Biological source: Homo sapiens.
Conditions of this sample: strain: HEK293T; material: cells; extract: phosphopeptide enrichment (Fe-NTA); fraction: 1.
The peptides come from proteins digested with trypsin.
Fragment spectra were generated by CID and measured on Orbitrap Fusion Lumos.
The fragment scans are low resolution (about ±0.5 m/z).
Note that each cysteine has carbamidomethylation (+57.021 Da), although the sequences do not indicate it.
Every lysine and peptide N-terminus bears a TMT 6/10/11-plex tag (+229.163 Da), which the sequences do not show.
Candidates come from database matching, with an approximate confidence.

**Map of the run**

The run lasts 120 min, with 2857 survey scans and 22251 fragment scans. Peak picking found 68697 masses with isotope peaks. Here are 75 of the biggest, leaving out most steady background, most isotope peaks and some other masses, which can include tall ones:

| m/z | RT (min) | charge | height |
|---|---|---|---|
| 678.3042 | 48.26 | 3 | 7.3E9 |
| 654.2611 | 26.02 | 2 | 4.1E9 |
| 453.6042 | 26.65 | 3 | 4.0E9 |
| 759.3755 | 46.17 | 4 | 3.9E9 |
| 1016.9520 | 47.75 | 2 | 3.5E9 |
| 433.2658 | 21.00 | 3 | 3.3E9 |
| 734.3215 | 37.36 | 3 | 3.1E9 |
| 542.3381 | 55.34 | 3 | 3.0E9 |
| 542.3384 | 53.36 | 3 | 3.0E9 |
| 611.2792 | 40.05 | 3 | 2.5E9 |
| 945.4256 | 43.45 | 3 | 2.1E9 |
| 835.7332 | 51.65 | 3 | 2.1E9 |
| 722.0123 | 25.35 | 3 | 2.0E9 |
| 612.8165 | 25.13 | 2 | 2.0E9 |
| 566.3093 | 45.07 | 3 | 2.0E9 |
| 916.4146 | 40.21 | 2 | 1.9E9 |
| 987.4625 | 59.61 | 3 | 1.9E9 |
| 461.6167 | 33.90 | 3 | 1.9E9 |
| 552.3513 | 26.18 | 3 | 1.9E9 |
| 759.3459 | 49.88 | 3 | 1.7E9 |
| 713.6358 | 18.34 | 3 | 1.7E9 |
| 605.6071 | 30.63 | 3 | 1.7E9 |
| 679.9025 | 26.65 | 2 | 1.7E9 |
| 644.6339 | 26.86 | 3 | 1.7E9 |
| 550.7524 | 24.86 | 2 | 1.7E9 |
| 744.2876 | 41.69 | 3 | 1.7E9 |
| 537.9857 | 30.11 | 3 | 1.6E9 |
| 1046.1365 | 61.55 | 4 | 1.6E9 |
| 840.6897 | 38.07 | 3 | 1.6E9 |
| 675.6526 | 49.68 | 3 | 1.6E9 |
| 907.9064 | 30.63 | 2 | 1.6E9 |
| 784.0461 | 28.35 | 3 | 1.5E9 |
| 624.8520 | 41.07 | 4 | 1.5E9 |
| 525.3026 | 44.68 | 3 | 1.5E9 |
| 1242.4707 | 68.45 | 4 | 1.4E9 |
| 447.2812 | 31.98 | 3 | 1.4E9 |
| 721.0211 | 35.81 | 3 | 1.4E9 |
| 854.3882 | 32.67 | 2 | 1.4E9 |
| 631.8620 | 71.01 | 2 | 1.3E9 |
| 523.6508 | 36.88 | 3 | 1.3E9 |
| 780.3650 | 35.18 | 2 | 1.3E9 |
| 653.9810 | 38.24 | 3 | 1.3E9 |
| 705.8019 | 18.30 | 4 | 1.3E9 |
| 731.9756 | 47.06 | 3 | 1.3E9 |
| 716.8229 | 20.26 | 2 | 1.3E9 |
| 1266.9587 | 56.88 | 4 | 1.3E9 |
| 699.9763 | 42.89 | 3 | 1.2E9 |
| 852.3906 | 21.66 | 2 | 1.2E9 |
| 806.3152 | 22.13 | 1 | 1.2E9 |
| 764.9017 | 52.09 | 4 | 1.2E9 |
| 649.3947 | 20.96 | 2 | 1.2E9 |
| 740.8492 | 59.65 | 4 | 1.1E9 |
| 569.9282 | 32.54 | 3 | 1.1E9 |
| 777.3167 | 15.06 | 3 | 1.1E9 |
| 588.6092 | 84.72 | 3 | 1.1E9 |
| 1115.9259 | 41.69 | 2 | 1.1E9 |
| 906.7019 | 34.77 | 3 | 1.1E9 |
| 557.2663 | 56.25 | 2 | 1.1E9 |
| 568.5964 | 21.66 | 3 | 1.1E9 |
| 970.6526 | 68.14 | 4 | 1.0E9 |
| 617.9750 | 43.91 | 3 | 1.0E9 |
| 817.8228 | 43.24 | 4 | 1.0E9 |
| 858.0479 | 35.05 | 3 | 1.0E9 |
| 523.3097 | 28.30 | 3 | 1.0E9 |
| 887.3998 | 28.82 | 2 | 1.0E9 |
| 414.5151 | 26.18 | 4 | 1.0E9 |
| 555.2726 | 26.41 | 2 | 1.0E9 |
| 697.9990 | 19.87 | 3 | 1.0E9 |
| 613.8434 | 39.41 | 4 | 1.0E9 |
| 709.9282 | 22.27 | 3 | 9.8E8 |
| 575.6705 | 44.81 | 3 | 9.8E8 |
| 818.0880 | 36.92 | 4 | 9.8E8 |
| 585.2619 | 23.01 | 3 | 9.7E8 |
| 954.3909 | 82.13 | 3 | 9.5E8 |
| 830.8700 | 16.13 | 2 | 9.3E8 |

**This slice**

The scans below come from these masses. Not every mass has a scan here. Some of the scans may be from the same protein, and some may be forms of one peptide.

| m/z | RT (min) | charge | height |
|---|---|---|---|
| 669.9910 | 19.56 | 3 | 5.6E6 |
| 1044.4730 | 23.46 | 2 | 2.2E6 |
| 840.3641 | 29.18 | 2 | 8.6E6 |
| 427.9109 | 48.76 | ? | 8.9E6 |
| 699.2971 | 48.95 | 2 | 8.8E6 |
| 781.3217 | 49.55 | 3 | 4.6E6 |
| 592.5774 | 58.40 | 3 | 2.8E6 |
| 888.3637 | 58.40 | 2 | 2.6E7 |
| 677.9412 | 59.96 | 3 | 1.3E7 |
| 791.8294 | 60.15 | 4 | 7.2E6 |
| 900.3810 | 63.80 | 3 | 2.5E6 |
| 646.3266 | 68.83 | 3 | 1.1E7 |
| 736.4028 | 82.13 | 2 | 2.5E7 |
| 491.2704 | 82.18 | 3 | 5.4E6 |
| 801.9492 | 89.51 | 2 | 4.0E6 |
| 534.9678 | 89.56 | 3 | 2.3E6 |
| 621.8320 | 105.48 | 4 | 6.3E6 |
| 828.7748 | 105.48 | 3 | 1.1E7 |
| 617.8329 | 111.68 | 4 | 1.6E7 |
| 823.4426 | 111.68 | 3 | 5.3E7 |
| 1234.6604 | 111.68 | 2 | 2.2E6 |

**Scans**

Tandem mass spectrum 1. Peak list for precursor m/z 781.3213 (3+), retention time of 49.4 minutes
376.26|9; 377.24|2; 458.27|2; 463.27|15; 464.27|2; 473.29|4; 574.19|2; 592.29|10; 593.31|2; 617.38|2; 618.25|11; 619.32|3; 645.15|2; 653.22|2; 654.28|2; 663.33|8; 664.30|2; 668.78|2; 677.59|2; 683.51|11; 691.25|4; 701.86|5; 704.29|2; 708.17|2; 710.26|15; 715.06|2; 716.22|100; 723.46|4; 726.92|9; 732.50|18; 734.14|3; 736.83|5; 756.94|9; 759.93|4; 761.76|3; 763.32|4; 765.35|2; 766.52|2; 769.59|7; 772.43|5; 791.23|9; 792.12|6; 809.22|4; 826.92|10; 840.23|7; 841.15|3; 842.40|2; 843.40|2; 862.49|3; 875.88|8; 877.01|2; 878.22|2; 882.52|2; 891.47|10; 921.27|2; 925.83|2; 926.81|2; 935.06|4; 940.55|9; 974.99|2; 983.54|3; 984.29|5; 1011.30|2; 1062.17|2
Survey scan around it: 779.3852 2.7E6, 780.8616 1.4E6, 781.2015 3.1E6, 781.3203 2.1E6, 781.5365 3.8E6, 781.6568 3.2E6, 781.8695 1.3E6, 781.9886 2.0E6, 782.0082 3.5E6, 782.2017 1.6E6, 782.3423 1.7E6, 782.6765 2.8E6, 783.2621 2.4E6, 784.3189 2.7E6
Proposed peptides:
1. DLCPS[+79.9663]EGES[+79.9663]DAEAESK - highly likely
Peak annotations:
376.26  y1
377.24  y1+i
458.27  b2
463.27  y2
464.27  y2+i
592.29  y3
593.31  y3+i
617.38  y10-H3PO4(2+)
618.25  b3
619.32  b3+i
663.33  y4
664.30  y4+i
691.25  b10-H3PO4(2+)
726.92  b11-H3PO4(2+)
791.23  b12-H3PO4(2+)
826.92  b13-H3PO4(2+)
840.23  b12(2+)
875.88  b13(2+)
891.47  b14-H3PO4(2+)
940.55  b14(2+)

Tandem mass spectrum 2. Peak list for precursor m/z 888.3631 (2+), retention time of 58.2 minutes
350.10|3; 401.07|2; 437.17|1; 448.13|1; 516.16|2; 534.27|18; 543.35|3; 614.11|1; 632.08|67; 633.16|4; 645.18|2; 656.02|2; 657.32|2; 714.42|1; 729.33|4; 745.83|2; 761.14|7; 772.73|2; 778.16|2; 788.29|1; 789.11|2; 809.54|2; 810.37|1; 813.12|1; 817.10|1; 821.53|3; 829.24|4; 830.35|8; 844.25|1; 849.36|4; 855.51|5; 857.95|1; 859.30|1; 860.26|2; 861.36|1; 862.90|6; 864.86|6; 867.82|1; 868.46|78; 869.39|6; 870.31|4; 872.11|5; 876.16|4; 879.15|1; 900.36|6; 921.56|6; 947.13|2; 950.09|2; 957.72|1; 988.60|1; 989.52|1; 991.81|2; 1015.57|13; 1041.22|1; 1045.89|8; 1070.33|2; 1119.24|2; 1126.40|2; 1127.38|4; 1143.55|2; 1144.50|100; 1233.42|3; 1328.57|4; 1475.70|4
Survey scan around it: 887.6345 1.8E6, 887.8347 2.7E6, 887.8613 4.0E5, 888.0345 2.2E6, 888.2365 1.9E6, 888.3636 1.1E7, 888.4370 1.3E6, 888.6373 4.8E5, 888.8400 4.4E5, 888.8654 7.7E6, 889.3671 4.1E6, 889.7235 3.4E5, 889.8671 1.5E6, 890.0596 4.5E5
Proposed peptides:
1. ALENGDADEPSFS[+79.9663]D - highly likely
2. ALENGDADEPS[+79.9663]FSD - less likely
The doubt is over which residue is modified.
Peak annotations under the best match:
350.10  y3-H3PO4
437.17  y4-H3PO4
534.27  y5-H3PO4
543.35  b3
632.08  y5
633.16  y5+i
761.14  y6
778.16  y7-H3PO4
829.24  b6
849.36  y8-H3PO4
876.16  y7
900.36  b7
1015.57  b8
1126.40  b9-H2O
1127.38  b9-NH3
1144.50  b9
1233.42  y11
1328.57  b11
1475.70  b12

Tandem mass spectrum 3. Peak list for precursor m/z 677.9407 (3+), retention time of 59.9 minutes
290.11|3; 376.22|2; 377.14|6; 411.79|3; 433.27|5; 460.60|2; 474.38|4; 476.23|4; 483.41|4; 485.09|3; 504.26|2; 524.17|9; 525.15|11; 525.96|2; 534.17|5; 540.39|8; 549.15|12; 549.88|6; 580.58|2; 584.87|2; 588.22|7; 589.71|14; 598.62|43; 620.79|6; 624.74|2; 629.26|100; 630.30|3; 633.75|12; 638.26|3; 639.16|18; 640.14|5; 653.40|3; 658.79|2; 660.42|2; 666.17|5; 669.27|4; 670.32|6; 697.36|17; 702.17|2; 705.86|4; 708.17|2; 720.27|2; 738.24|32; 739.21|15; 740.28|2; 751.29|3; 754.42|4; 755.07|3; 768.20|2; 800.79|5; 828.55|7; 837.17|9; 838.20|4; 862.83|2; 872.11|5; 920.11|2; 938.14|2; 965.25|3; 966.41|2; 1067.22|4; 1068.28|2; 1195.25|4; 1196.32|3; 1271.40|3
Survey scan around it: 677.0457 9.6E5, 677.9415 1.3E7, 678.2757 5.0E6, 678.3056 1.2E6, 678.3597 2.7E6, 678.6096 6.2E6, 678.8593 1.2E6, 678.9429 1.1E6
Proposed peptides:
1. SS[+79.9663]GSET[+79.9663]EQVVDFSDR - less likely
2. S[+79.9663]SGS[+79.9663]ETEQVVDFSDR - less likely
3. SS[+79.9663]GS[+79.9663]ETEQVVDFSDR - less likely
4. S[+79.9663]SGSET[+79.9663]EQVVDFSDR - less likely
The doubt is over which residue is modified.
Peak annotations under the best match:
290.11  y2
377.14  y3
485.09  b7-H3PO4(2+)
524.17  y4
525.15  b7-H2O(2+)
534.17  b7(2+)
549.15  b8-H3PO4(2+)
598.62  b8(2+) or b9-H3PO4(2+)
629.26  y10-H2O(2+)
638.26  y10(2+)
639.16  y5
640.14  y5+i
697.36  b10(2+) or y12-H3PO4(2+)
705.86  b11-H3PO4(2+)
720.27  y6-H2O
738.24  y6
837.17  y7
838.20  y7+i
938.14  b6
965.25  y8
966.41  y8+i
1067.22  b7
1068.28  b7+i
1195.25  b8

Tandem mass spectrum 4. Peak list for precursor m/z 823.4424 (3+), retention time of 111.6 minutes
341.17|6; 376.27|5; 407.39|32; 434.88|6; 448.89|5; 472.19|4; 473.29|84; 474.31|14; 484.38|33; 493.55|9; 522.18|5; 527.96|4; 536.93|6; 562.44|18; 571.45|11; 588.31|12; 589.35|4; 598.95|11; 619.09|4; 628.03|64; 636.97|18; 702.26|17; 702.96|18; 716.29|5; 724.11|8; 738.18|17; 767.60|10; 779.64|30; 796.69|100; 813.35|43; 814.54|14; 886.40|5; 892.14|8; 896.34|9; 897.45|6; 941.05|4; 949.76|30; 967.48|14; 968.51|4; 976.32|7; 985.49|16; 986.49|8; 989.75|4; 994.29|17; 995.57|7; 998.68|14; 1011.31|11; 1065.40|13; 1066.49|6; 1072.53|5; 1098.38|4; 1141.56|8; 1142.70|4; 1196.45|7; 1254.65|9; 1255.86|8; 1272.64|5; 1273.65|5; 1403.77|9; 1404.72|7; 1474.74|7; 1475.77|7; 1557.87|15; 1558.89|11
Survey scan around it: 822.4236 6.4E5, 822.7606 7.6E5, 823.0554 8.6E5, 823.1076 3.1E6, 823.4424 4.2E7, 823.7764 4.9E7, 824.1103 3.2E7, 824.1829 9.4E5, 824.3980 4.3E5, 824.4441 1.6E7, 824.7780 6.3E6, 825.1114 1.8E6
Proposed peptides:
1. ILESITVSSLMAT[+79.9663]PQDPK - almost certain
Peak annotations:
376.27  y1
407.39  y5(2+)
448.89  y6-H3PO4(2+)
473.29  y2
474.31  y2+i
484.38  y7-H3PO4(2+)
571.45  b9-H2O(2+)
588.31  y3
589.35  y3+i
598.95  y8(2+)
628.03  b10-H2O(2+)
636.97  b10(2+)
702.26  b11(2+)
716.29  y4
738.18  b12(2+)
779.64  b13-H3PO4(2+)
813.35  y5
814.54  y5+i
886.40  b6
892.14  b15-H3PO4(2+)
896.34  y6-H3PO4
897.45  y6-H3PO4+i
941.05  b15(2+)
949.76  b16-H3PO4(2+)
967.48  y7-H3PO4 or b7-H2O
976.32  y6-H2O
985.49  b7
986.49  b7+i
994.29  y6
998.68  b16(2+)
1065.40  y7
1066.49  y7+i
1072.53  b8
1098.38  y8-H3PO4
1141.56  b9-H2O
1142.70  b9-H2O+i
1196.45  y8
1254.65  b10-H2O
1272.64  b10
1273.65  b10+i
1403.77  b11
1404.72  b11+i
1474.74  b12
1475.77  b12+i
1557.87  b13-H3PO4
1558.89  b13-H3PO4+i

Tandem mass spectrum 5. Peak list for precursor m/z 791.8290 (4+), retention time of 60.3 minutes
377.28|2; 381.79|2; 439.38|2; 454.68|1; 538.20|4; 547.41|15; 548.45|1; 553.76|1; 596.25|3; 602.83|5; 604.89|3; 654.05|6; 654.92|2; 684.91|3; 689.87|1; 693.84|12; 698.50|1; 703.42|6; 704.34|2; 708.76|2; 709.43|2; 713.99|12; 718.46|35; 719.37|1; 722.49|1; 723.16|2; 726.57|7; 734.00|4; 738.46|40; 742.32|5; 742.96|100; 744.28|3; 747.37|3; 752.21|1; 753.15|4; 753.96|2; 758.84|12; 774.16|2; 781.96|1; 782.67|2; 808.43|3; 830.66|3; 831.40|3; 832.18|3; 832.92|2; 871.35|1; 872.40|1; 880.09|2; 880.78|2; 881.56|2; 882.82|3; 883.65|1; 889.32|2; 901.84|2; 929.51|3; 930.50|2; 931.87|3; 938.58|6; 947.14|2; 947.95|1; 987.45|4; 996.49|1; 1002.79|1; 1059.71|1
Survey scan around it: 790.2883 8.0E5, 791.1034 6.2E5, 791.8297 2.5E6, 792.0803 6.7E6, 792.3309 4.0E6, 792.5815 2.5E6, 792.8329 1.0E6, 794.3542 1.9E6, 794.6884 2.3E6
Proposed peptides:
1. QTRS[+79.9663]S[+79.9663]GS[+79.9663]ETEQVVDFS[+79.9663]DRETK - about even
2. QT[+79.9663]RSS[+79.9663]GS[+79.9663]ETEQVVDFS[+79.9663]DRETK - less likely
3. QT[+79.9663]RS[+79.9663]SGS[+79.9663]ETEQVVDFS[+79.9663]DRETK - less likely
4. QTRS[+79.9663]S[+79.9663]GS[+79.9663]ETEQVVDFSDRET[+79.9663]K - less likely
The doubt is over which residue is modified.
Peak annotations under the best match:
439.38  y5(2+)
538.20  b7-H3PO4(2+)
547.41  y7-H3PO4(2+)
596.25  y7(2+)
602.83  b8-H3PO4(2+)
604.89  y8-H3PO4(2+)
753.15  y10(2+)
831.40  b12-H3PO4(2+)
931.87  y13(2+)
938.58  b14-H3PO4(2+)

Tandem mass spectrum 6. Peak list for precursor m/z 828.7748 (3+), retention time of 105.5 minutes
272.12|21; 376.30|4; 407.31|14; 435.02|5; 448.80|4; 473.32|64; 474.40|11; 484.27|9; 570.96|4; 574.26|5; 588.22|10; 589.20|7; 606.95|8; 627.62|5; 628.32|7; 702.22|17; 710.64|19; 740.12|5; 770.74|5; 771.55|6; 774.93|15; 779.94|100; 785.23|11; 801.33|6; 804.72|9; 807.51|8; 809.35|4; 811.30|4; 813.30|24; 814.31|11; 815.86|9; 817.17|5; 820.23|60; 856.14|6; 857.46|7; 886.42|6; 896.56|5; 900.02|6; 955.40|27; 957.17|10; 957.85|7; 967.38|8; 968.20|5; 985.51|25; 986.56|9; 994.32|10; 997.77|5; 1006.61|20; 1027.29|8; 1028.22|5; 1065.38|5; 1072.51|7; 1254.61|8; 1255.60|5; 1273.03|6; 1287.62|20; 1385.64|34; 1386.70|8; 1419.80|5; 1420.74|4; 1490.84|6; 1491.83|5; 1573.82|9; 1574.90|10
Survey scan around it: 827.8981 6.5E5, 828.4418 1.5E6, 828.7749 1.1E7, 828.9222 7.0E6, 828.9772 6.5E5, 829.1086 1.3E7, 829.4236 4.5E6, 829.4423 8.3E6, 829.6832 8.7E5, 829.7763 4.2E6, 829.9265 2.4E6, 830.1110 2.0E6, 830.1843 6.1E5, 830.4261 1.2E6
Against scan 4, the neutral mass is about 16.00 Da heavier. Shared peaks include that scan's b7, b8, y2, y3, y5, y5(2+), y6 and y7. Shifted by that mass, divided by the ion's charge: that scan's b11 to 1419.80, b11(2+) to 710.64, b12 to 1490.84, b16(2+) to 1006.61.
Proposed peptides:
1. ILESITVSSLM[+15.9949]AT[+79.9663]PQDPK - almost certain
Peak annotations:
407.31  y5(2+)
448.80  y6-H3PO4(2+)
473.32  y2
474.40  y2+i
484.27  y7-H3PO4(2+)
588.22  y3
710.64  b11(2+)
785.23  b5
801.33  y13-H3PO4(2+)
813.30  y5
814.31  y5+i
886.42  b6
900.02  b15-H3PO4(2+)
957.85  b16-H3PO4(2+)
967.38  y7-H3PO4
968.20  y7-H3PO4+i
985.51  b7
986.56  b7+i
994.32  y6
1006.61  b16(2+)
1065.38  y7
1072.51  b8
1254.61  b10-H2O
1255.60  b10-H2O+i
1419.80  b11
1420.74  b11+i
1490.84  b12
1491.83  b12+i
1573.82  b13-H3PO4
1574.90  b13-H3PO4+i

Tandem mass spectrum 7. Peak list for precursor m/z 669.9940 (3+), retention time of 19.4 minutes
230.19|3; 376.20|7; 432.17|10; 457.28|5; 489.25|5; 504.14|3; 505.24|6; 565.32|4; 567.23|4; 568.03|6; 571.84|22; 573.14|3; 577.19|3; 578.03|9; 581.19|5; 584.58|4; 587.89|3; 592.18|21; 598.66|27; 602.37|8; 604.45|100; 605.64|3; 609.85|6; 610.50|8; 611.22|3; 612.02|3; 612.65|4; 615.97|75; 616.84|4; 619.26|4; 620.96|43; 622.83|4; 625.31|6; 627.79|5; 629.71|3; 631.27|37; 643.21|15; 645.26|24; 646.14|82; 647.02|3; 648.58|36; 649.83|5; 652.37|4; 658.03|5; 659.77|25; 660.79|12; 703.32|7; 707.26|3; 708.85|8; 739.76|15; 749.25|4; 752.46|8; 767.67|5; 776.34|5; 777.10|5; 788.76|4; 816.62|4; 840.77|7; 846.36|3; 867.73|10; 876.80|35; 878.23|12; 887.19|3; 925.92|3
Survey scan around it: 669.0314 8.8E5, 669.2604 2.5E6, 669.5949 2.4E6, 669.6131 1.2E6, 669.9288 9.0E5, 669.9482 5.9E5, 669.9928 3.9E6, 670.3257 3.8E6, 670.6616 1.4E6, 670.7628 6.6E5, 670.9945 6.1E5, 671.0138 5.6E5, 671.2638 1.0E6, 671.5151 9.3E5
Proposed peptides:
1. SDSEEKS[+79.9663]DSEK - almost certain
Peak annotations:
376.20  y1
432.17  b2
505.24  y2
592.18  y3
602.37  b7-H3PO4(2+)
615.97  y6(2+)
659.77  b8-H3PO4(2+)
703.32  b9-H3PO4(2+)
707.26  y4
708.85  b8(2+)
739.76  y9-H3PO4(2+)
752.46  b9(2+)
776.34  y5-H3PO4
846.36  y10(2+)

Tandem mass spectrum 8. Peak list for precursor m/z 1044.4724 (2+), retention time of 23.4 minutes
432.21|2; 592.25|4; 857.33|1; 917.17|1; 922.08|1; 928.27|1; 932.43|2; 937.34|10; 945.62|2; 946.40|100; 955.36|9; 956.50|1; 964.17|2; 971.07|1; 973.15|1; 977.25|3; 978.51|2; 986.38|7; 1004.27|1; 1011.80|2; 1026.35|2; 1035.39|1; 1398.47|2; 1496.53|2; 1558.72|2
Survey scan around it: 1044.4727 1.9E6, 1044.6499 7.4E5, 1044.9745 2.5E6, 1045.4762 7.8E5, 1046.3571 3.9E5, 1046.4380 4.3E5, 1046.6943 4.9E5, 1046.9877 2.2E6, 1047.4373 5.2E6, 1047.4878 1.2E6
Proposed peptides:
1. SDS[+79.9663]EEKS[+79.9663]DSEK - more likely than not
2. S[+79.9663]DSEEKS[+79.9663]DSEK - less likely
The doubt is over which residue is modified.
Peak annotations under the best match:
592.25  y3
1398.47  b8-H3PO4
1496.53  b8
1558.72  y9-H3PO4

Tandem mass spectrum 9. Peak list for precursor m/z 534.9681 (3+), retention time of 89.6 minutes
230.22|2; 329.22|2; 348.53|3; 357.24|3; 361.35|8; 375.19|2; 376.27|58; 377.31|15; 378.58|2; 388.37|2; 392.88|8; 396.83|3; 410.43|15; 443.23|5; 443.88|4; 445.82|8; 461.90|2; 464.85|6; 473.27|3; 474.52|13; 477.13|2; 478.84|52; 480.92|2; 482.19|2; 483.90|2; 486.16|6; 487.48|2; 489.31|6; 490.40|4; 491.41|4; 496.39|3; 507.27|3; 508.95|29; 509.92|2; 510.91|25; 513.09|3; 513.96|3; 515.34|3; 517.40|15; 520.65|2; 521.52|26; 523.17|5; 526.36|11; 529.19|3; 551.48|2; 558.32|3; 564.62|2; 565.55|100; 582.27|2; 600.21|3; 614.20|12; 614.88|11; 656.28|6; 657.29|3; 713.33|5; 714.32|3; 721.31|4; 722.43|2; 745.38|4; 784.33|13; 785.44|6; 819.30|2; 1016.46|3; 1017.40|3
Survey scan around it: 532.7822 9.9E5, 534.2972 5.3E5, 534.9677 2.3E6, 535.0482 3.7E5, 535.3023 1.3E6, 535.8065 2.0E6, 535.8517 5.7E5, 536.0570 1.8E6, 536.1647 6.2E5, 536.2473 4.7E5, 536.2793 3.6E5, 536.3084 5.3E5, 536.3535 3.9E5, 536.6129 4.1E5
Proposed peptides:
1. VPSSLAYS[+79.9663]LK - almost certain
Peak annotations:
329.22  b1
357.24  b5(2+)
361.35  y4-H3PO4(2+)
376.27  y1
377.31  y1+i
392.88  b6(2+)
396.83  y5-H3PO4(2+)
410.43  y4(2+)
445.82  y5(2+)
474.52  b7(2+)
489.31  y2
508.95  b8-H3PO4(2+)
558.32  y3-H3PO4
565.55  b9-H3PO4(2+)
600.21  b4
614.20  b9(2+)
656.28  y3
657.29  y3+i
713.33  b5
714.32  b5+i
721.31  y4-H3PO4
722.43  y4-H3PO4+i
784.33  b6
785.44  b6+i
1016.46  b8-H3PO4

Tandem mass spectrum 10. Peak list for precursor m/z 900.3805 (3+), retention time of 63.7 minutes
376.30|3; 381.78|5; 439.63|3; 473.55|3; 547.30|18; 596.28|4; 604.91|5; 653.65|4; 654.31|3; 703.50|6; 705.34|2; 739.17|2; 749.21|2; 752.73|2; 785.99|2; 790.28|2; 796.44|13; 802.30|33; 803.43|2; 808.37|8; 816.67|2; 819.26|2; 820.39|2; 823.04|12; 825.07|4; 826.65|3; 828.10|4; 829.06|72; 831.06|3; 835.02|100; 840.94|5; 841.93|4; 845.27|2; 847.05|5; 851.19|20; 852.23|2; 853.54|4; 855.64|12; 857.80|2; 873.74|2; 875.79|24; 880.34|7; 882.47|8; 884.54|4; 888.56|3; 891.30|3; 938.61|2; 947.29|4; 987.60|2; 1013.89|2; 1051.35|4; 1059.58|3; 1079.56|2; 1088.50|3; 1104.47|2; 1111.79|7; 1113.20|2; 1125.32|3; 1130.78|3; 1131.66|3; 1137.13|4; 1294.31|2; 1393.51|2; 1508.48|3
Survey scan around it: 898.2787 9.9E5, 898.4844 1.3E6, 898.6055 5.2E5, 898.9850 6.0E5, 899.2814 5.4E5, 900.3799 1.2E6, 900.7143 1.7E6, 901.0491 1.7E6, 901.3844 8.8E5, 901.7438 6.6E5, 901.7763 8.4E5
Proposed peptides:
1. SS[+79.9663]GS[+79.9663]ETEQVVDFS[+79.9663]DRETK - about even
2. S[+79.9663]S[+79.9663]GSETEQVVDFS[+79.9663]DRETK - less likely
3. S[+79.9663]SGS[+79.9663]ETEQVVDFS[+79.9663]DRETK - less likely
The doubt is over which residue is modified.
Peak annotations under the best match:
376.30  y1
381.78  y4(2+)
547.30  y7-H3PO4(2+)
604.91  y8-H3PO4(2+)
703.50  y9(2+)
1059.58  y16-H3PO4(2+)
1393.51  b10
1508.48  b11

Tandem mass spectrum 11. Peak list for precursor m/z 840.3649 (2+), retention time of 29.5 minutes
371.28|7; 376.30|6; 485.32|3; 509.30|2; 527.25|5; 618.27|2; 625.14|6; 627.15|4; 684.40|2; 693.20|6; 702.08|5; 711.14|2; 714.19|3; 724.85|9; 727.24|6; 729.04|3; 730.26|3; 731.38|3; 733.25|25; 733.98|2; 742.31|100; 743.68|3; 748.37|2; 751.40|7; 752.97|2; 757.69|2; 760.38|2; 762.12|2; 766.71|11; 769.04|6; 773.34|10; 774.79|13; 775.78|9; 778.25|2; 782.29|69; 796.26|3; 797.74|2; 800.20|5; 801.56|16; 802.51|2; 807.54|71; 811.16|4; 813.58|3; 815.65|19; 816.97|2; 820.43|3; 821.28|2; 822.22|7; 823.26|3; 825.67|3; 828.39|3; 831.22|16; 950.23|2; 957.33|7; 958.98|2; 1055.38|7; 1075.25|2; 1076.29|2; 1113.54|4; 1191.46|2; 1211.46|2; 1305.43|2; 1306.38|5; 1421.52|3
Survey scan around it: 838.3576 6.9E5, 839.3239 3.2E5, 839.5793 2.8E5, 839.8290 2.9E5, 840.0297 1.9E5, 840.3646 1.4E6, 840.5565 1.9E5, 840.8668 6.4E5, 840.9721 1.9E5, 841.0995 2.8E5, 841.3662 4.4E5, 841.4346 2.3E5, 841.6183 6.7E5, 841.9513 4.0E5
Proposed peptides:
1. LSQS[+79.9663]SQDSS[+79.9663]PVR - about even
2. LS[+79.9663]QSSQDSS[+79.9663]PVR - less likely
3. LSQSS[+79.9663]QDSS[+79.9663]PVR - less likely
4. LSQS[+79.9663]SQDS[+79.9663]SPVR - less likely
The doubt is over which residue is modified.
Peak annotations under the best match:
371.28  y3
527.25  y5-H3PO4
625.14  y5
627.15  b4-H3PO4
714.19  b5-H3PO4
831.22  precursor-H2O(2+)
957.33  b7-H3PO4
1055.38  b7
1211.46  b9-H3PO4

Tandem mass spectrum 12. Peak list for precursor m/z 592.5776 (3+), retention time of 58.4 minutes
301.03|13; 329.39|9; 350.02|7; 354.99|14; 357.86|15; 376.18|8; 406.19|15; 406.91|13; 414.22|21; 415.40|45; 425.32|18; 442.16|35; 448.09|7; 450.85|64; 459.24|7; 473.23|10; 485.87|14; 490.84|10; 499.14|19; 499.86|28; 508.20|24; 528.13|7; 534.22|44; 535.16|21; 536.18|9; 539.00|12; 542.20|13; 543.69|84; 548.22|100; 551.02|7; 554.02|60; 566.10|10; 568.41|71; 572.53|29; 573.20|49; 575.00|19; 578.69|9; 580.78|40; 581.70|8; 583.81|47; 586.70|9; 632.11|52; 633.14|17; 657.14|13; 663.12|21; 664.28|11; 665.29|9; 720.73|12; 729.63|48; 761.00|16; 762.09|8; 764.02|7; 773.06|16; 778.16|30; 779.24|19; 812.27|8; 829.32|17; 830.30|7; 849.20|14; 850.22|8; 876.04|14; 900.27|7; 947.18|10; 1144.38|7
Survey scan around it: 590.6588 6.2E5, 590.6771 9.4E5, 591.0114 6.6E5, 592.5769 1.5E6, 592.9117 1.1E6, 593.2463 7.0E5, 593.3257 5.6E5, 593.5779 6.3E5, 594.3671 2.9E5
The same neutral mass as scan 2, at another charge and at about the same time. A modification may sit on another residue here, which would move the fragments between the two sites. The peaks in common include that scan's b6, b7, b9 and y5.
Proposed peptides:
1. ALENGDADEPS[+79.9663]FSD - more likely than not
2. ALENGDADEPSFS[+79.9663]D - less likely
The doubt is over which residue is modified.
Peak annotations under the best match:
350.02  y3-H2O
414.22  b2
415.40  b6(2+)
450.85  b7(2+)
499.14  b8-H2O(2+)
508.20  b8(2+)
534.22  y5-H3PO4
551.02  y10-H2O(2+)
573.20  b9(2+)
586.70  precursor-H2O(3+)
632.11  y5
633.14  y5+i
663.12  y6-H3PO4
664.28  y6-H3PO4+i
729.63  b12-H3PO4(2+)
773.06  b13-H3PO4(2+)
778.16  b12(2+) or y7-H3PO4
829.32  b6
830.30  b6+i
900.27  b7
947.18  y8
1144.38  b9

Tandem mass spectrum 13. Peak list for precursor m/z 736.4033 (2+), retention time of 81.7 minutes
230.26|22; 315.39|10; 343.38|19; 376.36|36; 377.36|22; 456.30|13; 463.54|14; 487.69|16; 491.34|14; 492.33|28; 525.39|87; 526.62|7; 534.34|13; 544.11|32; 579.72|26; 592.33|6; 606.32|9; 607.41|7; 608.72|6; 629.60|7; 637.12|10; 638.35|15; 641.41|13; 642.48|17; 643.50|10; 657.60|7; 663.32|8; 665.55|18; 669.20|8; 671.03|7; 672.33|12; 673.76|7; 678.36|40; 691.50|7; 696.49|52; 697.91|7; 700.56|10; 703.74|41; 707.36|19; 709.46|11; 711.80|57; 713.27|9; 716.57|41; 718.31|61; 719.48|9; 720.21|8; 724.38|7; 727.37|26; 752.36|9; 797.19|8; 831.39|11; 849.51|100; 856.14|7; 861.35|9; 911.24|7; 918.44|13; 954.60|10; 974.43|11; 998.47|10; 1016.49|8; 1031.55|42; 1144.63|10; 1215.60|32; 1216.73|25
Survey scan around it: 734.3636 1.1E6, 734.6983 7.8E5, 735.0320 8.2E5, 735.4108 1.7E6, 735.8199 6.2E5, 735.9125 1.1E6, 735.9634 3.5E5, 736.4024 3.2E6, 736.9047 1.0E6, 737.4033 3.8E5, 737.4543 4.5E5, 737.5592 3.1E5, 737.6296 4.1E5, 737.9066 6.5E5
Proposed peptides:
1. ILS[+79.9663]PSMASK - almost certain
Peak annotations:
315.39  a1
343.38  b1
376.36  y1
456.30  b2
463.54  y2
525.39  b3-H3PO4
534.34  y3
665.55  y4
709.46  b5-H3PO4
727.37  precursor-H2O(2+)
752.36  y5
849.51  y6
918.44  y7-H3PO4
998.47  y7-H2O or b8-H3PO4
1016.49  y7
1031.55  y8-H3PO4

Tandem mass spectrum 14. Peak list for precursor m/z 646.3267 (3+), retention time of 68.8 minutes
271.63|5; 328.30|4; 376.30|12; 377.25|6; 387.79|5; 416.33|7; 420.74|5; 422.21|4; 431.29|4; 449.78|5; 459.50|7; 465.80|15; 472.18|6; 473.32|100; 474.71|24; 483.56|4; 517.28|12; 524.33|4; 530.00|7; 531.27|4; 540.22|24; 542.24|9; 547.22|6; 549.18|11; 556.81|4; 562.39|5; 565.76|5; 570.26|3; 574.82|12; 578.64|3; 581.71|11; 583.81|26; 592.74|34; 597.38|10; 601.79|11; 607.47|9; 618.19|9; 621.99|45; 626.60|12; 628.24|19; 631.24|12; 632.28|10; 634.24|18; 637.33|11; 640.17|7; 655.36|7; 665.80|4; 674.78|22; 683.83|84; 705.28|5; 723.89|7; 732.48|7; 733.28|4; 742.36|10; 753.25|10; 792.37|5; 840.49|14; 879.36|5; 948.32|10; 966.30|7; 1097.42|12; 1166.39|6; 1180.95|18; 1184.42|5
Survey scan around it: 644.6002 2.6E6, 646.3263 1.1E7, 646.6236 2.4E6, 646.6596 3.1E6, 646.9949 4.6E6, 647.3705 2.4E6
Proposed peptides:
1. SSTLSSSSMSLS[+79.9663]PK - almost certain
Peak annotations:
271.63  y3-H3PO4(2+)
328.30  y4-H3PO4(2+)
376.30  y1
420.74  y5(2+)
431.29  b7-H2O(2+)
473.32  y2
474.71  b8-H2O(2+)
524.33  y8-H3PO4(2+)
530.00  y7(2+)
540.22  b9-H2O(2+)
542.24  y3-H3PO4
549.18  b9(2+)
583.81  b10-H2O(2+)
592.74  b10(2+)
618.19  b4
655.36  y4-H3PO4
683.83  b12-H3PO4(2+)
705.28  b5
723.89  b12-H2O(2+)
732.48  b13-H3PO4(2+)
742.36  y5-H3PO4
753.25  y4
792.37  b6
840.49  y5
879.36  b7
1097.42  b9
1184.42  b10

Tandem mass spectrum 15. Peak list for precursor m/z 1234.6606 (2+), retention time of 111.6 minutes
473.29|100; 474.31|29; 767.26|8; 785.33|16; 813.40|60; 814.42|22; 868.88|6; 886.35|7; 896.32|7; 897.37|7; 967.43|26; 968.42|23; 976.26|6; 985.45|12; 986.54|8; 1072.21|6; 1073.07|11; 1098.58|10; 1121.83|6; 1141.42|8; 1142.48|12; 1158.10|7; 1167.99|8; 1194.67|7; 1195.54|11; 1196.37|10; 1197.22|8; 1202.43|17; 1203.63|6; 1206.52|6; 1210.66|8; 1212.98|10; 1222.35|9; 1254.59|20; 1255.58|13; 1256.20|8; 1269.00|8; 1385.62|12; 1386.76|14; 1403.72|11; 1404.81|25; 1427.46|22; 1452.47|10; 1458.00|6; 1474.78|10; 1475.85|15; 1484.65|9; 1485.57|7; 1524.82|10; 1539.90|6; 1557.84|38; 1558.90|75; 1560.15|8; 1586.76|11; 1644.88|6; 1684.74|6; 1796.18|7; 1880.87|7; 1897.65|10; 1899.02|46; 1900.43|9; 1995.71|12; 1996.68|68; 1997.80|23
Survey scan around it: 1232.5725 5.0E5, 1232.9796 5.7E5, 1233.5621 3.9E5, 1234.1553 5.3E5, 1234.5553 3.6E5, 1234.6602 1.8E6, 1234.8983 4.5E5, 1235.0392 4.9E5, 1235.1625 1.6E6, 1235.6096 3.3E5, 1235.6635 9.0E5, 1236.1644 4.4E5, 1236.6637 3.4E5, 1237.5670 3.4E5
Same neutral mass as scan 4, in a different charge state and at about the same time. Shared peaks include scan 4's b6, b7, b11, b12, y2 and y5.
Proposed peptides:
1. ILESITVSSLMAT[+79.9663]PQDPK - almost certain
Peak annotations:
473.29  y2
474.31  y2+i
767.26  b5-H2O
785.33  b5
813.40  y5
814.42  y5+i
886.35  b6
896.32  y6-H3PO4
967.43  y7-H3PO4 or b7-H2O
976.26  y6-H2O
985.45  b7
986.54  b7+i
1098.58  y8-H3PO4
1141.42  b9-H2O
1254.59  b10-H2O
1255.58  b10-H2O+i
1385.62  y11-H3PO4 or b11-H2O
1403.72  b11
1474.78  b12
1484.65  y12-H3PO4
1485.57  y12-H3PO4+i
1557.84  b13-H3PO4
1880.87  b15
1995.71  b16 or y16-NH3

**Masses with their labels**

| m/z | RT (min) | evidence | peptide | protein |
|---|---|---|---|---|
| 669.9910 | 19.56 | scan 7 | SDSEEKS[+79.9663]DSEK | SEC62 |
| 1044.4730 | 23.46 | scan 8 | SDS[+79.9663]EEKS[+79.9663]DSEK (site uncertain) | SEC62 |
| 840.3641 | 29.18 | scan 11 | LSQS[+79.9663]SQDSS[+79.9663]PVR (site uncertain) | KAT7 |
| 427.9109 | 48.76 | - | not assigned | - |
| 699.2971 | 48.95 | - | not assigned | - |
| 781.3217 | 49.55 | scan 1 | DLCPS[+79.9663]EGES[+79.9663]DAEAESK | TBX3 |
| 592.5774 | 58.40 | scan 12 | ALENGDADEPS[+79.9663]FSD (site uncertain) | EIF3B |
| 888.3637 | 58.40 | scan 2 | ALENGDADEPSFS[+79.9663]D (site uncertain) | EIF3B |
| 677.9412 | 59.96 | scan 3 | SS[+79.9663]GSET[+79.9663]EQVVDFSDR (only a guess) | KAT7, if the peptide is right |
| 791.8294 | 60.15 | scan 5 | QTRS[+79.9663]S[+79.9663]GS[+79.9663]ETEQVVDFS[+79.9663]DRETK (site uncertain) | KAT7 |
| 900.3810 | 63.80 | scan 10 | SS[+79.9663]GS[+79.9663]ETEQVVDFS[+79.9663]DRETK (only a guess) | KAT7, if the peptide is right |
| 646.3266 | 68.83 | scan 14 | SSTLSSSSMSLS[+79.9663]PK | TBX3 |
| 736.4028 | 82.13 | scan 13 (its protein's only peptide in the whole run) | ILS[+79.9663]PSMASK | TACC3 (rests on one peptide) |
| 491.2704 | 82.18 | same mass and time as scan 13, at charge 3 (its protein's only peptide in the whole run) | ILS[+79.9663]PSMASK | TACC3 (rests on one peptide) |
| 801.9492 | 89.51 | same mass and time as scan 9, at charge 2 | VPSSLAYS[+79.9663]LK | INCENP |
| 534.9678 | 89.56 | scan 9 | VPSSLAYS[+79.9663]LK | INCENP |
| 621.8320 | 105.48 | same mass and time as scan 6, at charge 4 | ILESITVSSLM[+15.9949]AT[+79.9663]PQDPK | INCENP |
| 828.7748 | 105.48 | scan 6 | ILESITVSSLM[+15.9949]AT[+79.9663]PQDPK | INCENP |
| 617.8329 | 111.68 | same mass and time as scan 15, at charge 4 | ILESITVSSLMAT[+79.9663]PQDPK | INCENP |
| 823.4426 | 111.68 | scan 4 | ILESITVSSLMAT[+79.9663]PQDPK | INCENP |
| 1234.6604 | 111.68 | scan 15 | ILESITVSSLMAT[+79.9663]PQDPK | INCENP |

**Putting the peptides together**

- Scans 1 and 14: 2 peptides of T-box transcription factor TBX3 (TBX3, O15119). These scans cover residues 367-382 and 696-709 of its 743 residues.
- Scans 4, 6, 9 and 15: 2 peptides of Inner centromere protein (INCENP, Q9NQS7). These scans cover residues 227-244 and 907-916 of its 918 residues.
- Scans 5 and 11: 2 peptides of Histone acetyltransferase KAT7 (KAT7, O95251). These scans cover residues 49-60 and 96-116 of its 611 residues. Scans 3 and 10 may belong here too.